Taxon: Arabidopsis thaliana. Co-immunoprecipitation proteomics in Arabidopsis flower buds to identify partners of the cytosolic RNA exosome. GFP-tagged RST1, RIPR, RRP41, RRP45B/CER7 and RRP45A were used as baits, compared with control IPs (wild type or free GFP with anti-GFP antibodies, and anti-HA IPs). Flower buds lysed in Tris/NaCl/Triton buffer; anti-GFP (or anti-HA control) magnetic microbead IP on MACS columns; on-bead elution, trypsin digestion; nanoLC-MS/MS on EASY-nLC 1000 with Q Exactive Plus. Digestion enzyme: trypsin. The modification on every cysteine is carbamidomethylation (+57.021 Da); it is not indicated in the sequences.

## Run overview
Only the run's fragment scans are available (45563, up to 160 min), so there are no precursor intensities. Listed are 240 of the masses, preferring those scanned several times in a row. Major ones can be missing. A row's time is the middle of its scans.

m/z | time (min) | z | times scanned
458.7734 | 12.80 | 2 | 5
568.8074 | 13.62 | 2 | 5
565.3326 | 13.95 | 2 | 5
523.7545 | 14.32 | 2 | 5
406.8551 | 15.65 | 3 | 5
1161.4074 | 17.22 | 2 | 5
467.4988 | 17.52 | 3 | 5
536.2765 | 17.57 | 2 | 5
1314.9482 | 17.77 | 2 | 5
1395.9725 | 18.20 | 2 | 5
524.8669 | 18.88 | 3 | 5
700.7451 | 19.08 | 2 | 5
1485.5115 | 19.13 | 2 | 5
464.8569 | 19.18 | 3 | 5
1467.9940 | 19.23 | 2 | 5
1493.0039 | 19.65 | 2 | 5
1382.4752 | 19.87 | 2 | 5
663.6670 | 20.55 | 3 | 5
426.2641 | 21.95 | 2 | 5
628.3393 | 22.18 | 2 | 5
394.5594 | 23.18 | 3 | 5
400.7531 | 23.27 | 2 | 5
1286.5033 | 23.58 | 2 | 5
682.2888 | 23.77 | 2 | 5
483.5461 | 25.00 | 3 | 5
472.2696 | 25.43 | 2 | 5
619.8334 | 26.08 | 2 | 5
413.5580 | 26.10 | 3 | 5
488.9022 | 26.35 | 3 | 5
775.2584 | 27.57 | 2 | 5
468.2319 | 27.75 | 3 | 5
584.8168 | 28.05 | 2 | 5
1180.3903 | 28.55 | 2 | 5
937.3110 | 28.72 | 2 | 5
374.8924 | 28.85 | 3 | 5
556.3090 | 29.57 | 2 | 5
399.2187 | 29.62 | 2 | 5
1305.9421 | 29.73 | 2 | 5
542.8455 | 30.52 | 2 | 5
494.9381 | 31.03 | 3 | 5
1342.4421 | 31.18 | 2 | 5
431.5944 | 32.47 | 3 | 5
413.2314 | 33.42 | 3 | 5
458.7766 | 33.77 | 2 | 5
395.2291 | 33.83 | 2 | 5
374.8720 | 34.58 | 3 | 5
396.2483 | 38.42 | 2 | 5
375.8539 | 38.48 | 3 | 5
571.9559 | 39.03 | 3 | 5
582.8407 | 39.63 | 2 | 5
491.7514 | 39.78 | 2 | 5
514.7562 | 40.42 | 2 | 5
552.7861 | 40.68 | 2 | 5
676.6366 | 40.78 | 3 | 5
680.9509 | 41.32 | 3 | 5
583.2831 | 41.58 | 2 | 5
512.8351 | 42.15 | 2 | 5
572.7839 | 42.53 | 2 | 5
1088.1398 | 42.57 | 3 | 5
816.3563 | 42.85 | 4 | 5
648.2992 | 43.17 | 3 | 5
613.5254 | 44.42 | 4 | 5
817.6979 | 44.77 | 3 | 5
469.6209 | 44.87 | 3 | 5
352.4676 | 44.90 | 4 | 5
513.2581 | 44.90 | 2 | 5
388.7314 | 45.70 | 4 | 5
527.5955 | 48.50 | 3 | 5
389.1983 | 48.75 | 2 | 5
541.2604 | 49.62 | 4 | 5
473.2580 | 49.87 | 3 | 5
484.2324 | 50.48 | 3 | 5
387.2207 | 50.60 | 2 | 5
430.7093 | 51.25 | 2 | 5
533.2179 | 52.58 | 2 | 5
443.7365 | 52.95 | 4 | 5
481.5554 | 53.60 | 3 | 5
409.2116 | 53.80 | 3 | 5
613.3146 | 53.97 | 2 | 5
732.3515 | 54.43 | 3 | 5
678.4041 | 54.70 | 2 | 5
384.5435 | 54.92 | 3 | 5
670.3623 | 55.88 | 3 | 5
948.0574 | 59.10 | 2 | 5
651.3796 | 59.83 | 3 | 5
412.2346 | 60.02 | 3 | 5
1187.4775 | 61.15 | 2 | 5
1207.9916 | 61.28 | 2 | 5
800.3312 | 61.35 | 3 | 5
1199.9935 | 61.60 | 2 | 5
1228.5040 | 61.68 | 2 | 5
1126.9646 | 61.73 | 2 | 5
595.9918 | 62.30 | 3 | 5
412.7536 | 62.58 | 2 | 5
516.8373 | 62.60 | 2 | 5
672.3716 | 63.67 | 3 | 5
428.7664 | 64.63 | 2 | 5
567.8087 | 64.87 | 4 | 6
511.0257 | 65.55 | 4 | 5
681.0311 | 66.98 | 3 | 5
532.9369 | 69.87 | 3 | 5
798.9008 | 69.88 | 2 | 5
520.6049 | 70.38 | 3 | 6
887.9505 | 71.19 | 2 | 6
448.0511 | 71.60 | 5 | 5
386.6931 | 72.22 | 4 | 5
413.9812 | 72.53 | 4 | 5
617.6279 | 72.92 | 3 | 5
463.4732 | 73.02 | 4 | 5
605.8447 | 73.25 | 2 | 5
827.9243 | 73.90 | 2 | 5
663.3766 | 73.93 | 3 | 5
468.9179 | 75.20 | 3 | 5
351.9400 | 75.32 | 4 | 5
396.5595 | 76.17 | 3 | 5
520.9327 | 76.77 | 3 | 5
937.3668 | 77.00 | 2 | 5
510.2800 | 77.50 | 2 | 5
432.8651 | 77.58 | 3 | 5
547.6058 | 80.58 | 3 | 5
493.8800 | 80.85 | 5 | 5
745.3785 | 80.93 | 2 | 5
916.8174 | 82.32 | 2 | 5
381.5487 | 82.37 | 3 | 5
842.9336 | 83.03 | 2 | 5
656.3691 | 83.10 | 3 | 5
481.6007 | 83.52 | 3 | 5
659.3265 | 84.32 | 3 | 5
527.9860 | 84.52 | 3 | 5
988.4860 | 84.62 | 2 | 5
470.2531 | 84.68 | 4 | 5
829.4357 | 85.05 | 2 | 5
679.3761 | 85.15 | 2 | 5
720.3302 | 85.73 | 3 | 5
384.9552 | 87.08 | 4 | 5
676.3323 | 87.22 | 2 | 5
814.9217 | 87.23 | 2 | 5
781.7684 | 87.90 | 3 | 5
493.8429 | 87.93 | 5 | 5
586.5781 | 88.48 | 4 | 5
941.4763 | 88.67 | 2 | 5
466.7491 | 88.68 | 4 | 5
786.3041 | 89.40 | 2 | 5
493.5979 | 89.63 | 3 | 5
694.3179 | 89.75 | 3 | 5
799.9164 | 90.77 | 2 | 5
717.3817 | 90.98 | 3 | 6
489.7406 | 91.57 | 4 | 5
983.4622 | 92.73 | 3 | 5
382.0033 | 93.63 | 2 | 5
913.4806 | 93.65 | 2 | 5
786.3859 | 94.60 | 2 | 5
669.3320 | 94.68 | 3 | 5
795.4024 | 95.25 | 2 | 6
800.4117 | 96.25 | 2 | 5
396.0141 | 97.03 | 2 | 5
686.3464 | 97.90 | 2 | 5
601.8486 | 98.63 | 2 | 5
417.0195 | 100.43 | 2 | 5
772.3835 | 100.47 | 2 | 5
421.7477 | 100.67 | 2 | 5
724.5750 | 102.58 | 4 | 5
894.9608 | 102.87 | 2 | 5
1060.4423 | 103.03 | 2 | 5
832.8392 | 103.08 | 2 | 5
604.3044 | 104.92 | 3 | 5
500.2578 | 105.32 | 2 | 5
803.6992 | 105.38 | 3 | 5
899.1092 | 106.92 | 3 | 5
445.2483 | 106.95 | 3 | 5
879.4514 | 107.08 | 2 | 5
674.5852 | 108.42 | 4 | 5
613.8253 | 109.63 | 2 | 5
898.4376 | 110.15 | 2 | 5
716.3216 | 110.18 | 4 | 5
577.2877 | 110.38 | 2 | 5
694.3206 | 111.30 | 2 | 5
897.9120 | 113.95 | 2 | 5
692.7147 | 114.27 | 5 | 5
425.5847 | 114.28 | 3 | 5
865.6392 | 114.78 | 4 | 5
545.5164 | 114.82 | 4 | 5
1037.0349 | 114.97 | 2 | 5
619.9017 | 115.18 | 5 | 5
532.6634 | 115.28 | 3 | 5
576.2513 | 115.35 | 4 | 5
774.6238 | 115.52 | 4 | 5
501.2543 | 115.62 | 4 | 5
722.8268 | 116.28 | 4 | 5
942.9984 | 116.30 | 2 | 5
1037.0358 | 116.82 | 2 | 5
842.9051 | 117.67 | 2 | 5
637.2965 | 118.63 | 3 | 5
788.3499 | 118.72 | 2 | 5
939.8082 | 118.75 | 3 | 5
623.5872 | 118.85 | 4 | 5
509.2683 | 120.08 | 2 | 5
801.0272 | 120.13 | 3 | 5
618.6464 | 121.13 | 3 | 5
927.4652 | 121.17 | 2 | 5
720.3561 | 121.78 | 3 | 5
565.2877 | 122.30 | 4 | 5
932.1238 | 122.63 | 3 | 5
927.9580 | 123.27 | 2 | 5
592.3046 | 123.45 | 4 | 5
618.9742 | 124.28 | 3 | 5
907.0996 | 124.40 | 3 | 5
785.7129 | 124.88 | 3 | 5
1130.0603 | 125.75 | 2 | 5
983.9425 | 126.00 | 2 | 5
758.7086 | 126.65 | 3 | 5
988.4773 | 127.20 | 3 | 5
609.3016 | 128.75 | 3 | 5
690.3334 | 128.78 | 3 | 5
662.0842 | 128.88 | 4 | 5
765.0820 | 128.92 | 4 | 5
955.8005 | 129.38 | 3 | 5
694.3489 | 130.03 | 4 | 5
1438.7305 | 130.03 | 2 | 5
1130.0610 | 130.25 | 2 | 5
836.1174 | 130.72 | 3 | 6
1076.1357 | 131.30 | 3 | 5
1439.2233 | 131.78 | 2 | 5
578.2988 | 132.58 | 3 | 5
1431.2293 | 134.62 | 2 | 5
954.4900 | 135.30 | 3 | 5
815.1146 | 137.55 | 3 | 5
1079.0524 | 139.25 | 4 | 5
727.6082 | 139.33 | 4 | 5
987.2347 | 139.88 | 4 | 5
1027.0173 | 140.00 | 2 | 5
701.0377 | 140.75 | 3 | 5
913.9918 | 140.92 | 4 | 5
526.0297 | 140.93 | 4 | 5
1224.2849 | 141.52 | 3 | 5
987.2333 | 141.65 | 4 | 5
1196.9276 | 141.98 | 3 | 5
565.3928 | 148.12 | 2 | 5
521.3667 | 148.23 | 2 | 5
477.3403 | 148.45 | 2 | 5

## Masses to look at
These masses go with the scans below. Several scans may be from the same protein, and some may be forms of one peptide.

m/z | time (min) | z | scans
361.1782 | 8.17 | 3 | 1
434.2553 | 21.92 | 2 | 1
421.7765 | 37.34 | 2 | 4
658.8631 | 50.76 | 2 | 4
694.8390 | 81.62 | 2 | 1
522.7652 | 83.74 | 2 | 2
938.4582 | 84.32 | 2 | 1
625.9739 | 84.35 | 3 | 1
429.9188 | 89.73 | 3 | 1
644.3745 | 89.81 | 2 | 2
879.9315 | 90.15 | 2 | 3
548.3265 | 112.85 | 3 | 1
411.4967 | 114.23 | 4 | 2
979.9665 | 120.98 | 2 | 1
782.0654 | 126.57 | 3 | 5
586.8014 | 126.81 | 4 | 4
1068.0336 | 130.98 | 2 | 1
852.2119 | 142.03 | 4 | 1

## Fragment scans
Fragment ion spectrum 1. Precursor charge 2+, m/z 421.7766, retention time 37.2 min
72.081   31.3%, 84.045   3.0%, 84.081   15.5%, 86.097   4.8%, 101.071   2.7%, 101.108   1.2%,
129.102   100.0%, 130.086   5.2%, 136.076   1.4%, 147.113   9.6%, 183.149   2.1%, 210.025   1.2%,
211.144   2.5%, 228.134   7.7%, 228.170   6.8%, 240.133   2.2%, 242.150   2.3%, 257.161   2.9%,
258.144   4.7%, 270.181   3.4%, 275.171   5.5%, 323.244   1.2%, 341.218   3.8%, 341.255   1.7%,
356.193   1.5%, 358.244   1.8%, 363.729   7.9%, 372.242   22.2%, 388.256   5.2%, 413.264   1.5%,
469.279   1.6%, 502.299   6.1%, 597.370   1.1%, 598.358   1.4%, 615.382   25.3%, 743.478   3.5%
ID: VKLNLQK (0.98)
Interpreted peaks: 147.113 = y1; 275.171 = y2; 388.256 = y3; 502.299 = y4; 615.382 = y5; 743.478 = y6; 372.242 = y6²⁺; 228.170 = b2; 341.255 = b3; 129.102 = y1-H2O; 130.086 = y1-NH3; 257.161 = y2-H2O; 258.144 = y2-NH3; 598.358 = y5-NH3; 363.729 = y6-NH3²⁺; 211.144 = b2-NH3; 323.244 = b3-H2O; 413.264 = parent-NH3²⁺; 228.134 = internal LN; 242.150 = internal LQ; 341.218 = internal LNL; 356.193 = internal NLQ; 469.279 = internal LNLQ; 72.081 = imm(V); 84.045 = imm(Q-NH3); 84.081 = imm(K-NH3); 86.097 = imm(L/I); 101.071 = imm(Q); 101.108 = imm(K)

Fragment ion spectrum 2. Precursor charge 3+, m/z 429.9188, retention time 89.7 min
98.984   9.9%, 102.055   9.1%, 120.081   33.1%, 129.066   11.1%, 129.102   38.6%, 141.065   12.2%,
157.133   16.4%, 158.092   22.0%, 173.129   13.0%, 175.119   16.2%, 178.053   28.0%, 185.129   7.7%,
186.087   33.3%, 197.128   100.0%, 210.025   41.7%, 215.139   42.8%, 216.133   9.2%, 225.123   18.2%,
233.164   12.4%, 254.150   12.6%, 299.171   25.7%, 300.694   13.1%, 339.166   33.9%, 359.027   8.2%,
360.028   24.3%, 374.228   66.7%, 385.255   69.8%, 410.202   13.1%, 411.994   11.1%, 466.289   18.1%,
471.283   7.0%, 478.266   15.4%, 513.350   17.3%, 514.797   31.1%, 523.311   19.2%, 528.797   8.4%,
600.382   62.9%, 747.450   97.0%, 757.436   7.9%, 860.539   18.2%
ID: ELNAIFSKPLR (0.99)
Interpreted peaks: 175.119 = y1; 385.255 = y3; 513.350 = y4; 600.382 = y5; 300.694 = y5²⁺; 747.450 = y6; 374.228 = y6²⁺; 860.539 = y7; 466.289 = y8²⁺; 523.311 = y9²⁺; 158.092 = y1-NH3; 514.797 = y9-NH3²⁺; 225.123 = b2-H2O; 339.166 = b3-H2O; 410.202 = b4-H2O; 102.055 = a1; 215.139 = a2; 157.133 = internal AI-CO; 185.129 = internal AI; 186.087 = internal NA; 216.133 = internal SK; 299.171 = internal LNA; 120.081 = imm(F)

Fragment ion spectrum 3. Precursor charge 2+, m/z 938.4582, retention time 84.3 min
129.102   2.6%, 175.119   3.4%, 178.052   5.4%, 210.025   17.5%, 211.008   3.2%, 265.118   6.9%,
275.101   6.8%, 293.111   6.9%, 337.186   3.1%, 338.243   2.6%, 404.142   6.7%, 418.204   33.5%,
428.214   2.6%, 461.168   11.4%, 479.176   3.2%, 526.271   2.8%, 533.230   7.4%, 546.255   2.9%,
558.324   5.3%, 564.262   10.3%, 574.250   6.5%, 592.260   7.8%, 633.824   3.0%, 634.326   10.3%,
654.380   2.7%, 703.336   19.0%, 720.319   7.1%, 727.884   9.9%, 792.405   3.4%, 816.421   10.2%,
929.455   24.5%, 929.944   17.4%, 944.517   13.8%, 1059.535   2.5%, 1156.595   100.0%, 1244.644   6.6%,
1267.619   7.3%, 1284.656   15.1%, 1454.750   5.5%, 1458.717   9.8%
ID: EYEGLQPDKIAVDGGER (0.99)
Interpreted peaks: 175.119 = y1; 418.204 = y4; 533.230 = y5; 703.336 = y7; 816.421 = y8; 944.517 = y9; 1059.535 = y10; 1156.595 = y11; 1284.656 = y12; 1454.750 = y14; 727.884 = y14²⁺; 792.405 = y15²⁺; 293.111 = b2; 479.176 = b4; 592.260 = b5; 720.319 = b6; 1458.717 = b13; 1267.619 = y12-NH3; 633.824 = y12-H2O²⁺; 275.101 = b2-H2O; 404.142 = b3-H2O; 461.168 = b4-H2O; 574.250 = b5-H2O; 265.118 = a2; 564.262 = a5; 929.455 = parent-H2O²⁺; 929.944 = parent-NH3²⁺; 428.214 = internal EGLQ

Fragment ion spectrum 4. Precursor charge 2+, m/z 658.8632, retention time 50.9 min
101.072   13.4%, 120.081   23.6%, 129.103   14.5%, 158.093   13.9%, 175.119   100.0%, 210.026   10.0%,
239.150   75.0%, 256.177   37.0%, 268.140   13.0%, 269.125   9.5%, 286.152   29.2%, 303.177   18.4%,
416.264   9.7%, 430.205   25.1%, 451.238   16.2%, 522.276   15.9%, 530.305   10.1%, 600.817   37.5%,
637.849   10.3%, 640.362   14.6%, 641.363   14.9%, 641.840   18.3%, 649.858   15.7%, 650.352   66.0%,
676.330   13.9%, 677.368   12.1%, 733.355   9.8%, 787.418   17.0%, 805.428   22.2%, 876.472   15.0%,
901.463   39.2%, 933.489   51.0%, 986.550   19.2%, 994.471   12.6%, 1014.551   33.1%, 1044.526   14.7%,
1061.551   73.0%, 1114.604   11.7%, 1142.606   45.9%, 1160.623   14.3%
ID: VRQGAQFNIQR (0.99)
Interpreted peaks: 175.119 = y1; 303.177 = y2; 416.264 = y3; 530.305 = y4; 677.368 = y5; 805.428 = y6; 876.472 = y7; 933.489 = y8; 1061.551 = y9; 256.177 = b2; 787.418 = b7; 901.463 = b8; 451.238 = b8²⁺; 1014.551 = b9; 1142.606 = b10; 158.093 = y1-NH3; 286.152 = y2-NH3; 1044.526 = y9-NH3; 600.817 = y10-NH3²⁺; 239.150 = b2-NH3; 986.550 = a9; 649.858 = parent-H2O²⁺; 650.352 = parent-NH3²⁺; 101.072 = imm(Q); 120.081 = imm(F)

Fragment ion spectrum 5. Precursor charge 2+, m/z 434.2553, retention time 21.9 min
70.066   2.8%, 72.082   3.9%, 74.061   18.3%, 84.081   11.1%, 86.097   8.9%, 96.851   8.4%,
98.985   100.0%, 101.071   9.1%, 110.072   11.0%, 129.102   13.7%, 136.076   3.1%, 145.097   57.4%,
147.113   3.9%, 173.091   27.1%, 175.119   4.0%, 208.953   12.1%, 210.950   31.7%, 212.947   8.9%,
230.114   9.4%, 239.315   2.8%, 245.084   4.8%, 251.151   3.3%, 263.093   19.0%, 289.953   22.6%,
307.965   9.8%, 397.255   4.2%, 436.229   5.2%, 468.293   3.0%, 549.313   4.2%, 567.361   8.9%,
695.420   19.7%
ID: TAGAVAHLK (0.99)
Interpreted peaks: 147.113 = y1; 397.255 = y3; 468.293 = y4; 567.361 = y5; 695.420 = y7; 173.091 = b2; 230.114 = b3; 129.102 = y1-H2O; 74.061 = a1; 145.097 = a2; 72.082 = imm(V); 84.081 = imm(K-NH3); 86.097 = imm(L/I); 110.072 = imm(H)

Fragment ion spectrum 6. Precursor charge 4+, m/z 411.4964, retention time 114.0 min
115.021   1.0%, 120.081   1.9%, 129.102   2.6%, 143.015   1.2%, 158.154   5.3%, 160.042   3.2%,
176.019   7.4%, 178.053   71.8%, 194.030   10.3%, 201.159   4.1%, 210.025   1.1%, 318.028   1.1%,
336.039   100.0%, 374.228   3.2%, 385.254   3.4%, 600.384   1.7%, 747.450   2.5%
Relative to scan 2, this peptide measures about 355.22 Da heavier. Recurring here: that scan's y3, y5, y6 and y6²⁺.
ID: NLKELNAIFSKPLR (0.60); else anything else (0.40)
Interpreted peaks: 385.254 = y3; 600.384 = y5; 747.450 = y6; 374.228 = y6²⁺; 120.081 = imm(F)

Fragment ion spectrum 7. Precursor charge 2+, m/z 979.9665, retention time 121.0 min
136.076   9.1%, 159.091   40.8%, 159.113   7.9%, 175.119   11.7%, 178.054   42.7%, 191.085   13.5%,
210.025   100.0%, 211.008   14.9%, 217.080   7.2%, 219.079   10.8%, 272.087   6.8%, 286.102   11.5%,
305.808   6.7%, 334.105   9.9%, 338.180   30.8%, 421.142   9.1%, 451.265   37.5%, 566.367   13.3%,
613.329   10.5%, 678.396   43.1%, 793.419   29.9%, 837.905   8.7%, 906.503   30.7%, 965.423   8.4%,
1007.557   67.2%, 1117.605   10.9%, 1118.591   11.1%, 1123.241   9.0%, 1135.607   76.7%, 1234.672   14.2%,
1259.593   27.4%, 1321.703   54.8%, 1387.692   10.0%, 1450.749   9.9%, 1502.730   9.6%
ID: SMDSSESVQTLDQVIYR via the M+1 peak (0.99)
Interpreted peaks: 175.119 = y1; 338.180 = y2; 451.265 = y3; 678.396 = y5; 793.419 = y6; 906.503 = y7; 1007.557 = y8; 1135.607 = y9; 1234.672 = y10; 1321.703 = y11; 1450.749 = y12; 219.079 = b2; 334.105 = b3; 421.142 = b4; 1117.605 = y9-H2O; 1118.591 = y9-NH3; 191.085 = a2; 217.080 = internal SE; 136.076 = imm(Y)

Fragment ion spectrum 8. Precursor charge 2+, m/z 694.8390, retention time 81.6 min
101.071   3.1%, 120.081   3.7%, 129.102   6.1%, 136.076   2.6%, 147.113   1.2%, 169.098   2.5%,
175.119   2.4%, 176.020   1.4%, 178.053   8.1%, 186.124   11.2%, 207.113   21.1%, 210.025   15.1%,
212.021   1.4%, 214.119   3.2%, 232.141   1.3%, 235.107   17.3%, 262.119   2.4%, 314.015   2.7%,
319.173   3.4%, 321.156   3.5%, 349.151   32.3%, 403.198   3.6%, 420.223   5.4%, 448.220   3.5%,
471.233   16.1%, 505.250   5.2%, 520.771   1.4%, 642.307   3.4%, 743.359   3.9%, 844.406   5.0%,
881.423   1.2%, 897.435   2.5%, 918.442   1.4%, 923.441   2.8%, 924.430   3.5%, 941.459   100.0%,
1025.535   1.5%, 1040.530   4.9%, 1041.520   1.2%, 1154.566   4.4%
ID: SFNVPTTHWSGR (0.99)
Interpreted peaks: 175.119 = y1; 232.141 = y2; 319.173 = y3; 505.250 = y4; 642.307 = y5; 743.359 = y6; 844.406 = y7; 941.459 = y8; 471.233 = y8²⁺; 1040.530 = y9; 520.771 = y9²⁺; 1154.566 = y10; 235.107 = b2; 349.151 = b3; 448.220 = b4; 923.441 = y8-H2O; 924.430 = y8-NH3; 207.113 = a2; 321.156 = a3; 420.223 = a4; 186.124 = internal NV-CO; 214.119 = internal NV; 262.119 = internal FN; 120.081 = imm(F)

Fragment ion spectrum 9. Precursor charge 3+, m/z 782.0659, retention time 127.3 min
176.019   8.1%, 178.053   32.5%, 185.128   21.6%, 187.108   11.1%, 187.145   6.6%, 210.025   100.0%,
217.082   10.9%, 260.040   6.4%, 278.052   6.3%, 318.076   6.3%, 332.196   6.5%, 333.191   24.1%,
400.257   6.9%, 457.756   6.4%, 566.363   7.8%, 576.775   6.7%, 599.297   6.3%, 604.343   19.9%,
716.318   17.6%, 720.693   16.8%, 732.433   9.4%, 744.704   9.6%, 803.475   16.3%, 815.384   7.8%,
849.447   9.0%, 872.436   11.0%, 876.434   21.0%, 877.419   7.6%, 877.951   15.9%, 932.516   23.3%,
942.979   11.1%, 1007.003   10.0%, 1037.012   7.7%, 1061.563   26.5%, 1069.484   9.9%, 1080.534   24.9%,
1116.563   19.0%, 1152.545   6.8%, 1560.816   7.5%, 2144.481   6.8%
ID: LAFEEGHGVETLEEAKSALWK (0.99)
Interpreted peaks: 333.191 = y2; 604.343 = y5; 732.433 = y6; 803.475 = y7; 932.516 = y8; 1061.563 = y9; 1560.816 = y14; 849.447 = y15²⁺; 877.951 = y16²⁺; 1007.003 = y18²⁺; 1080.534 = y19²⁺; 720.693 = y19³⁺; 185.128 = b2; 332.196 = b3; 1069.484 = b10; 457.756 = y8-H2O²⁺; 1152.545 = b11-H2O; 576.775 = b11-H2O²⁺; 400.257 = internal KSAL

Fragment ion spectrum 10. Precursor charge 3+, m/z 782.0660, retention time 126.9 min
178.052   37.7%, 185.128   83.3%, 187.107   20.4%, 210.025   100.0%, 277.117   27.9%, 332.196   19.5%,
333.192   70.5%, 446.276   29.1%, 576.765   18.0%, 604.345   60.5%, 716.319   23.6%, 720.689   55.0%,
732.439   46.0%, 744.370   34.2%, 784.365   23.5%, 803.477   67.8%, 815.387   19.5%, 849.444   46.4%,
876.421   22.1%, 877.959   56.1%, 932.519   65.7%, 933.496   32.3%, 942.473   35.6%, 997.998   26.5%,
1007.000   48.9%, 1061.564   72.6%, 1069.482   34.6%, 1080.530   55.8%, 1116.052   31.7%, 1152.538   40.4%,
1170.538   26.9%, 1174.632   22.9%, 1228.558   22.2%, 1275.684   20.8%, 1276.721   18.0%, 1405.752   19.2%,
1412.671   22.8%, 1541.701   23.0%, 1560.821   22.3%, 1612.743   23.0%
Same precursor as scan 9 and at about the same time. The peaks in common include scan 9's y8, y9, y14, y15²⁺, y16²⁺, y18²⁺, y19²⁺ and y19³⁺.
ID: LAFEEGHGVETLEEAKSALWK (0.99)
Interpreted peaks: 333.192 = y2; 446.276 = y3; 604.345 = y5; 732.439 = y6; 803.477 = y7; 932.519 = y8; 1061.564 = y9; 1174.632 = y10; 1275.684 = y11; 1560.821 = y14; 849.444 = y15²⁺; 877.959 = y16²⁺; 942.473 = y17²⁺; 1007.000 = y18²⁺; 1080.530 = y19²⁺; 720.689 = y19³⁺; 1116.052 = y20²⁺; 744.370 = y20³⁺; 185.128 = b2; 332.196 = b3; 784.365 = b7; 1069.482 = b10; 1170.538 = b11; 1412.671 = b13; 1541.701 = b14; 1612.743 = b15; 1152.538 = b11-H2O; 576.765 = b11-H2O²⁺; 997.998 = b19-NH3²⁺; 277.117 = internal FE

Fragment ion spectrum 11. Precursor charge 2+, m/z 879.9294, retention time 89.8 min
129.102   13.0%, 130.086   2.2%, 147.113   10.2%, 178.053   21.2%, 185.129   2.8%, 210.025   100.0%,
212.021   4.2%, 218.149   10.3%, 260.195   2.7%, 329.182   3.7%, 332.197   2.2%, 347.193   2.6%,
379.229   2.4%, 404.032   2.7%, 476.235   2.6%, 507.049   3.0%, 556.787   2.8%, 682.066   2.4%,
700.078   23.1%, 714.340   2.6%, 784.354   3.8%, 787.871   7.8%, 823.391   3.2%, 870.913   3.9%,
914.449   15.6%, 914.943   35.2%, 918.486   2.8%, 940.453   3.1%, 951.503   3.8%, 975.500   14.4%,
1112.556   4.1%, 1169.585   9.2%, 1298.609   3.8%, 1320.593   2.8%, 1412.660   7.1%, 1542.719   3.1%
Relative to scan 9, this peptide measures about 585.33 Da lighter. Shared peaks include scan 9's b2 and b3. Moved by the same mass, divided by the ion's charge: that scan's y7 to 218.149 (y2 here), y8 to 347.193 (y3 here), y9 to 476.235 (y4 here), y14 to 975.500 (y9 here), y15²⁺ to 556.787 (y10²⁺ here).
ID: LAFEEGHGVETLEEAK (0.99)
Interpreted peaks: 147.113 = y1; 218.149 = y2; 347.193 = y3; 476.235 = y4; 918.486 = y8; 975.500 = y9; 1112.556 = y10; 556.787 = y10²⁺; 1169.585 = y11; 1298.609 = y12; 714.340 = y13²⁺; 787.871 = y14²⁺; 823.391 = y15²⁺; 185.129 = b2; 332.197 = b3; 784.354 = b7; 940.453 = b9; 1412.660 = b13; 129.102 = y1-H2O; 130.086 = y1-NH3; 329.182 = y3-H2O; 870.913 = parent-H2O²⁺

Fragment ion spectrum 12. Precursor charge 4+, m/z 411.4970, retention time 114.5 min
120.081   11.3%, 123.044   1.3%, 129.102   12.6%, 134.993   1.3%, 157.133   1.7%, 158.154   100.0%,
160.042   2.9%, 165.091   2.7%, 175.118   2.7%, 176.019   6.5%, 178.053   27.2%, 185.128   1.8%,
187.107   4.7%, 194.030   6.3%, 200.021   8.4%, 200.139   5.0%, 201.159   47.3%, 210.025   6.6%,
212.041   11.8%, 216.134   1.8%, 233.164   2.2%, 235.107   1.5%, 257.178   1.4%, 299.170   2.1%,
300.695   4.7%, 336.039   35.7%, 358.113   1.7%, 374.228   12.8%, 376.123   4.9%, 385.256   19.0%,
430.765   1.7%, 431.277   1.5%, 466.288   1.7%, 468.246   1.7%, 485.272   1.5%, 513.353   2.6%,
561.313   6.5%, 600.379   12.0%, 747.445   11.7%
Relative to scan 2, this peptide measures about 355.22 Da heavier. The peaks in common include scan 2's y1, y3, y4, y5, y5²⁺, y6, y6²⁺ and y8²⁺.
ID: NLKELNAIFSKPLR (0.99)
Interpreted peaks: 175.118 = y1; 385.256 = y3; 513.353 = y4; 257.178 = y4²⁺; 600.379 = y5; 300.695 = y5²⁺; 747.445 = y6; 374.228 = y6²⁺; 430.765 = y7²⁺; 466.288 = y8²⁺; 485.272 = b4; 468.246 = b4-NH3; 200.139 = a2; 299.170 = internal LNA; 120.081 = imm(F)

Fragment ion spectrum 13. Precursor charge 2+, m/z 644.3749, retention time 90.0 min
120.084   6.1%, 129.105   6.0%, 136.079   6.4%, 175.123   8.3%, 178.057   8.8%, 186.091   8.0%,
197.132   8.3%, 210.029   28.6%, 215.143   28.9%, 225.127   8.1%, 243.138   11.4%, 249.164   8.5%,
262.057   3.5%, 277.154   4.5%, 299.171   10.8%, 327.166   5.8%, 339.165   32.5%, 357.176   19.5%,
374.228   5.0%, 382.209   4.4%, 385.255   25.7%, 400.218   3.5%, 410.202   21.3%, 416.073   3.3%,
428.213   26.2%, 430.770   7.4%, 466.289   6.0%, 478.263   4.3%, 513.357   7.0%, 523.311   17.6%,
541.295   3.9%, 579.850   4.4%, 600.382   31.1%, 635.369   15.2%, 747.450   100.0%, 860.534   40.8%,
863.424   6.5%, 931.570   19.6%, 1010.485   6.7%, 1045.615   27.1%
Same neutral mass as scan 2, in a different charge state and at about the same time. Recurring here: that scan's y3, y5, y6, y6²⁺, y7, y8²⁺ and y9²⁺.
ID: ELNAIFSKPLR (0.99)
Interpreted peaks: 385.255 = y3; 600.382 = y5; 747.450 = y6; 374.228 = y6²⁺; 860.534 = y7; 430.770 = y7²⁺; 931.570 = y8; 466.289 = y8²⁺; 1045.615 = y9; 523.311 = y9²⁺; 579.850 = y10²⁺; 357.176 = b3; 428.213 = b4; 541.295 = b5; 339.165 = b3-H2O; 410.202 = b4-H2O; 400.218 = a4; 635.369 = parent-H2O²⁺; 299.171 = internal LNA

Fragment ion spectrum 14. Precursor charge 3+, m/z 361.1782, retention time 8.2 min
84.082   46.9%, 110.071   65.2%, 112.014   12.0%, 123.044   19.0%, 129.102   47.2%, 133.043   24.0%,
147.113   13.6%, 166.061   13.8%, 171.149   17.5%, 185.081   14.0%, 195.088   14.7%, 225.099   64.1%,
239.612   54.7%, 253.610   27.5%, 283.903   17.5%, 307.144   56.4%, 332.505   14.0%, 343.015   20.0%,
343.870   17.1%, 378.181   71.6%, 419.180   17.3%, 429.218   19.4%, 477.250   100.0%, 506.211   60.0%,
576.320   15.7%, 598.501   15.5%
ID: SHSGHVVACK (0.99)
Interpreted peaks: 147.113 = y1; 307.144 = y2; 378.181 = y3; 477.250 = y4; 576.320 = y5; 429.218 = y8²⁺; 225.099 = b2; 185.081 = b4²⁺; 506.211 = b5; 253.610 = b5²⁺; 129.102 = y1-H2O; 195.088 = internal GH; 419.180 = internal HSGH; 84.082 = imm(K-NH3); 110.071 = imm(H); 133.043 = imm(C(cam))

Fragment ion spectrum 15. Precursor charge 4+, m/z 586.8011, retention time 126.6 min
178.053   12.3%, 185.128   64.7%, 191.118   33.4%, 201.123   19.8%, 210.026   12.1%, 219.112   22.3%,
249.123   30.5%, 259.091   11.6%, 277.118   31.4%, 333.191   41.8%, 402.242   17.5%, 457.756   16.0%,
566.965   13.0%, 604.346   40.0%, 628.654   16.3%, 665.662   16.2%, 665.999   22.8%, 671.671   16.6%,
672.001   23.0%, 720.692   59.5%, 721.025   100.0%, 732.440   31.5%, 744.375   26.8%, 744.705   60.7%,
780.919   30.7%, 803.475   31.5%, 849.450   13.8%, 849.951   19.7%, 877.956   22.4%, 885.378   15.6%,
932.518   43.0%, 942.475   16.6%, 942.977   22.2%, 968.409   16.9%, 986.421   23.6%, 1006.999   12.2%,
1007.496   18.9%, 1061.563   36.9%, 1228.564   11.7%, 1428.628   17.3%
Same neutral mass as scan 9, at another charge. Shared peaks include that scan's y6, y7, y8, y9, y15²⁺, y16²⁺, y18²⁺ and y19³⁺.
ID: LAFEEGHGVETLEEAKSALWK (0.99)
Interpreted peaks: 333.191 = y2; 604.346 = y5; 732.440 = y6; 803.475 = y7; 402.242 = y7²⁺; 932.518 = y8; 1061.563 = y9; 780.919 = y14²⁺; 849.450 = y15²⁺; 877.956 = y16²⁺; 942.475 = y17²⁺; 628.654 = y17³⁺; 1006.999 = y18²⁺; 671.671 = y18³⁺; 720.692 = y19³⁺; 744.375 = y20³⁺; 185.128 = b2; 457.756 = y8-H2O²⁺; 191.118 = internal AF-CO; 219.112 = internal AF; 249.123 = internal FE-CO; 259.091 = internal EE; 277.118 = internal FE; 672.001 = y18³⁺ isotope; 721.025 = y19³⁺ isotope; 744.705 = y20³⁺ isotope; 849.951 = y15²⁺ isotope; 942.977 = y17²⁺ isotope; 1007.496 = y18²⁺ isotope

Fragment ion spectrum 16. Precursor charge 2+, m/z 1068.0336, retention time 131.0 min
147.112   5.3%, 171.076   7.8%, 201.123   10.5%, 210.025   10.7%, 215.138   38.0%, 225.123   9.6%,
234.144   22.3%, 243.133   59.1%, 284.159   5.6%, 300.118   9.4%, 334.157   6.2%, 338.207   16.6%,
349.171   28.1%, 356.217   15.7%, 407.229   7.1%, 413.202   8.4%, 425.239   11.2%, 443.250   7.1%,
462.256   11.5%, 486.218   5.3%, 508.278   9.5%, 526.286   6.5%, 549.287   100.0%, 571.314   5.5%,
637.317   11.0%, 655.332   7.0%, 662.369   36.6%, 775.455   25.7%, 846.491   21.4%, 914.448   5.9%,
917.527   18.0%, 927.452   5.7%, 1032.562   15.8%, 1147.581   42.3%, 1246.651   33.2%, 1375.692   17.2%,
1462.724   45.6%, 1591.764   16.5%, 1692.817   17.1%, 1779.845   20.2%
ID: ELLSTESEVDDAALISIDSK (0.99)
Interpreted peaks: 147.112 = y1; 234.144 = y2; 349.171 = y3; 462.256 = y4; 549.287 = y5; 662.369 = y6; 775.455 = y7; 846.491 = y8; 917.527 = y9; 1032.562 = y10; 1147.581 = y11; 1246.651 = y12; 1375.692 = y13; 1462.724 = y14; 1591.764 = y15; 1692.817 = y16; 1779.845 = y17; 243.133 = b2; 356.217 = b3; 443.250 = b4; 225.123 = b2-H2O; 338.207 = b3-H2O; 425.239 = b4-H2O; 526.286 = b5-H2O; 655.332 = b6-H2O; 215.138 = a2; 201.123 = internal LS

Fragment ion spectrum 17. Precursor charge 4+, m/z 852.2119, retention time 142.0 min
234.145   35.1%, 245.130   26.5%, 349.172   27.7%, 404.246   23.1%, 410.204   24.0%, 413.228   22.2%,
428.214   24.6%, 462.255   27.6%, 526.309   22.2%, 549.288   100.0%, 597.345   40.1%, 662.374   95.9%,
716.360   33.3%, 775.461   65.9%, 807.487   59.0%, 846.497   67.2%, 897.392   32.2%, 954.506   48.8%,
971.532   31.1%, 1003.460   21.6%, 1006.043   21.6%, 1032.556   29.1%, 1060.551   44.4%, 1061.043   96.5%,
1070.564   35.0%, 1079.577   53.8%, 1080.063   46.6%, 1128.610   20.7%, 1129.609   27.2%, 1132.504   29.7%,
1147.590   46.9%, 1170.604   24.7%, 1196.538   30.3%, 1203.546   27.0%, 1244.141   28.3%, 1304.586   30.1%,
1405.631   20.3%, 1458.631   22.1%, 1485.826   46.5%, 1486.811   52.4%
ID: ELNAIFSKPLRELLSTESEVDDAALISIDSK via the M+2 peak (0.90)
Interpreted peaks: 234.145 = y2; 349.172 = y3; 462.255 = y4; 549.288 = y5; 662.374 = y6; 775.461 = y7; 846.497 = y8; 1032.556 = y10; 1147.590 = y11; 428.214 = b4; 971.532 = b17²⁺; 1079.577 = b19²⁺; 1244.141 = b22²⁺; 410.204 = b4-H2O; 1006.043 = b18-H2O²⁺; 1070.564 = b19-H2O²⁺

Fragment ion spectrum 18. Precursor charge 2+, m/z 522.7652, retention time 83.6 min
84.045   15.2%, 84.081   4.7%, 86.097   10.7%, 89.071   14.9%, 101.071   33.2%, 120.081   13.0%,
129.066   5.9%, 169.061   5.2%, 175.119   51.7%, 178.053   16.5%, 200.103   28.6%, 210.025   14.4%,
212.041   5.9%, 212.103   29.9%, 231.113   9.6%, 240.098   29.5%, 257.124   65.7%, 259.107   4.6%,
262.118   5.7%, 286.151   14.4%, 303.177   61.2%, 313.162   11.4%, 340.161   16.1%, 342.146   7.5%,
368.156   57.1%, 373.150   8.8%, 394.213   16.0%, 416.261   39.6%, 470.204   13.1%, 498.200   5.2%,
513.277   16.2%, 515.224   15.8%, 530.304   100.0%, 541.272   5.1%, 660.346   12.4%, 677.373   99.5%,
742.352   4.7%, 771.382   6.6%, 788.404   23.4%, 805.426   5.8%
Against scan 4, the neutral mass is about 272.20 Da lighter. The peaks in common include scan 4's y1, y2, y3, y4, y5 and y6. Moved by the same mass: that scan's b7 to 515.224 (b5 here), b9 to 742.352 (b7 here).
ID: (pyro)-QGAQFNIQR (0.99)
Interpreted peaks: 175.119 = y1; 303.177 = y2; 416.261 = y3; 530.304 = y4; 677.373 = y5; 805.426 = y6; 169.061 = b2; 240.098 = b3; 368.156 = b4; 515.224 = b5; 742.352 = b7; 286.151 = y2-NH3; 513.277 = y4-NH3; 660.346 = y5-NH3; 788.404 = y6-NH3; 498.200 = b5-NH3; 84.045 = a1; 212.103 = a3; 340.161 = a4; 129.066 = internal GA; 200.103 = internal AQ; 257.124 = internal GAQ; 262.118 = internal FN; 86.097 = imm(L/I); 101.071 = imm(Q); 120.081 = imm(F)

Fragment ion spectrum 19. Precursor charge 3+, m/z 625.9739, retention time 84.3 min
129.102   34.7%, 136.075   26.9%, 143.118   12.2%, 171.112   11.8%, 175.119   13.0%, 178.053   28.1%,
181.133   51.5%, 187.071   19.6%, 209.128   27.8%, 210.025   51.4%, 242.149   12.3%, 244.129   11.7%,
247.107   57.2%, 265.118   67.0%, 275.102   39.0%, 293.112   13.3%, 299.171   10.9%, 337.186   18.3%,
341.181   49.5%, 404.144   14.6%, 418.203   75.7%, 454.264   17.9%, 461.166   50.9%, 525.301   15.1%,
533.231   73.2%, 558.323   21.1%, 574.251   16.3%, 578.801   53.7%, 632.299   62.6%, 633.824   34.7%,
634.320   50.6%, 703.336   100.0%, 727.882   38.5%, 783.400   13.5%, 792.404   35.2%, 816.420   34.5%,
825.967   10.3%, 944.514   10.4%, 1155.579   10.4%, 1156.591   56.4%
The same neutral mass as scan 3, in a different charge state and at about the same time. Recurring here: scan 3's y4, y5, y7, y8, y9, y11, y14²⁺ and y15²⁺.
ID: EYEGLQPDKIAVDGGER (0.99)
Interpreted peaks: 175.119 = y1; 418.203 = y4; 533.231 = y5; 632.299 = y6; 703.336 = y7; 816.420 = y8; 944.514 = y9; 1156.591 = y11; 578.801 = y11²⁺; 727.882 = y14²⁺; 792.404 = y15²⁺; 293.112 = b2; 633.824 = y12-H2O²⁺; 634.320 = y12-NH3²⁺; 783.400 = y15-H2O²⁺; 275.102 = b2-H2O; 404.144 = b3-H2O; 461.166 = b4-H2O; 574.251 = b5-H2O; 265.118 = a2; 143.118 = internal GL-CO; 171.112 = internal GL; 187.071 = internal EG; 242.149 = internal LQ; 244.129 = internal DK; 299.171 = internal GLQ; 341.181 = internal PDK; 454.264 = internal PDKI; 525.301 = internal PDKIA; 136.075 = imm(Y)

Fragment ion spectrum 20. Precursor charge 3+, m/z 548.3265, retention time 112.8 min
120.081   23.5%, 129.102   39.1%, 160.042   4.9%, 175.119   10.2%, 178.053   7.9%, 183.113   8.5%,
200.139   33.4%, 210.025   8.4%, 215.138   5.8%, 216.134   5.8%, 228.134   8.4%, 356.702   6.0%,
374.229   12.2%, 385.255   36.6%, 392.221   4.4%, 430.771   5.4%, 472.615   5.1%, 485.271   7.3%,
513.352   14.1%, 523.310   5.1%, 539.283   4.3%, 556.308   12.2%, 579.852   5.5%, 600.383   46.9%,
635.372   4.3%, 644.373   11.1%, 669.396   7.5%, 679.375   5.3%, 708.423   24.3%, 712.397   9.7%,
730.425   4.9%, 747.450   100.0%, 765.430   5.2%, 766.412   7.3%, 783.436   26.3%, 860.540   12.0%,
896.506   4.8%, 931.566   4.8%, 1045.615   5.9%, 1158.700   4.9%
The same neutral mass as scan 12, at another charge, but 2 min earlier. Recurring here: scan 12's b4, y1, y3, y4, y5, y6, y6²⁺ and y7²⁺.
ID: NLKELNAIFSKPLR (0.99)
Interpreted peaks: 175.119 = y1; 385.255 = y3; 513.352 = y4; 600.383 = y5; 747.450 = y6; 374.229 = y6²⁺; 860.540 = y7; 430.771 = y7²⁺; 931.566 = y8; 1045.615 = y9; 523.310 = y9²⁺; 1158.700 = y10; 579.852 = y10²⁺; 644.373 = y11²⁺; 708.423 = y12²⁺; 472.615 = y12³⁺; 228.134 = b2; 485.271 = b4; 712.397 = b6; 356.702 = b6²⁺; 783.436 = b7; 392.221 = b7²⁺; 730.425 = y6-NH3; 635.372 = y11-H2O²⁺; 765.430 = b7-H2O; 766.412 = b7-NH3; 200.139 = a2; 216.134 = internal SK; 120.081 = imm(F)

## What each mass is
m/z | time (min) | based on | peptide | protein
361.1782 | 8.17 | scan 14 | SHSGHVVACK | Pathogenesis-related thaumatin superfamily protein (A0A1P8B068)
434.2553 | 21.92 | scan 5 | TAGAVAHLK | CCT8
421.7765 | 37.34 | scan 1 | VKLNLQK | Pyridoxamine 5'-phosphate oxidase family protein (Q8L637) (or a close relative)
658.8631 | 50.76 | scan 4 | VRQGAQFNIQR | Pyridoxamine 5'-phosphate oxidase family protein (Q8L637)
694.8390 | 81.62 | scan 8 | SFNVPTTHWSGR | Pathogenesis-related thaumatin superfamily protein (A0A1P8B068)
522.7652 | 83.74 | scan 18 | (pyro)-QGAQFNIQR | Pyridoxamine 5'-phosphate oxidase family protein (Q8L637)
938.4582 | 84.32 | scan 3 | EYEGLQPDKIAVDGGER | Pyridoxamine 5'-phosphate oxidase family protein (Q8L637)
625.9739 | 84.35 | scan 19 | EYEGLQPDKIAVDGGER | Pyridoxamine 5'-phosphate oxidase family protein (Q8L637)
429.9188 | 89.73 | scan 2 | ELNAIFSKPLR | Pyridoxamine 5'-phosphate oxidase family protein (Q8L637)
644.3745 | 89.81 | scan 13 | ELNAIFSKPLR | Pyridoxamine 5'-phosphate oxidase family protein (Q8L637)
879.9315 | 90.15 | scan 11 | LAFEEGHGVETLEEAK | Pyridoxamine 5'-phosphate oxidase family protein (Q8L637)
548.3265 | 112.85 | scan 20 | NLKELNAIFSKPLR | Pyridoxamine 5'-phosphate oxidase family protein (Q8L637)
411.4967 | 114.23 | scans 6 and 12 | NLKELNAIFSKPLR | Pyridoxamine 5'-phosphate oxidase family protein (Q8L637)
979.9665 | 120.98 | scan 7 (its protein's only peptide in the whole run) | SMDSSESVQTLDQVIYR via the M+1 peak | CALS2 (rests on one peptide)
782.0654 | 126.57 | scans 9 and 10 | LAFEEGHGVETLEEAKSALWK | Pyridoxamine 5'-phosphate oxidase family protein (Q8L637)
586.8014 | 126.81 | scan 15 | LAFEEGHGVETLEEAKSALWK | Pyridoxamine 5'-phosphate oxidase family protein (Q8L637)
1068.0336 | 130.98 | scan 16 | ELLSTESEVDDAALISIDSK | Pyridoxamine 5'-phosphate oxidase family protein (Q8L637)
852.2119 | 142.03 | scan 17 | ELNAIFSKPLRELLSTESEVDDAALISIDSK via the M+2 peak | Pyridoxamine 5'-phosphate oxidase family protein (Q8L637)

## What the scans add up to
- Scans 1, 2, 3, 4, 9, 10, 11, 12, 13, 15, 16, 17, 18, 19 and 20: 10 peptides of Pyridoxamine 5'-phosphate oxidase family protein (At3g21140, Q8L637). These scans cover residues 289-339, 345-376 and 381-387 of its 387 residues. 1 of the peptides could also come from a close relative. Scan 6 may belong here too.
- Scans 8 and 14: 2 peptides of Pathogenesis-related thaumatin superfamily protein (At2g28790, A0A1P8B068). These scans cover residues 91-102 and 200-209 of its 274 residues.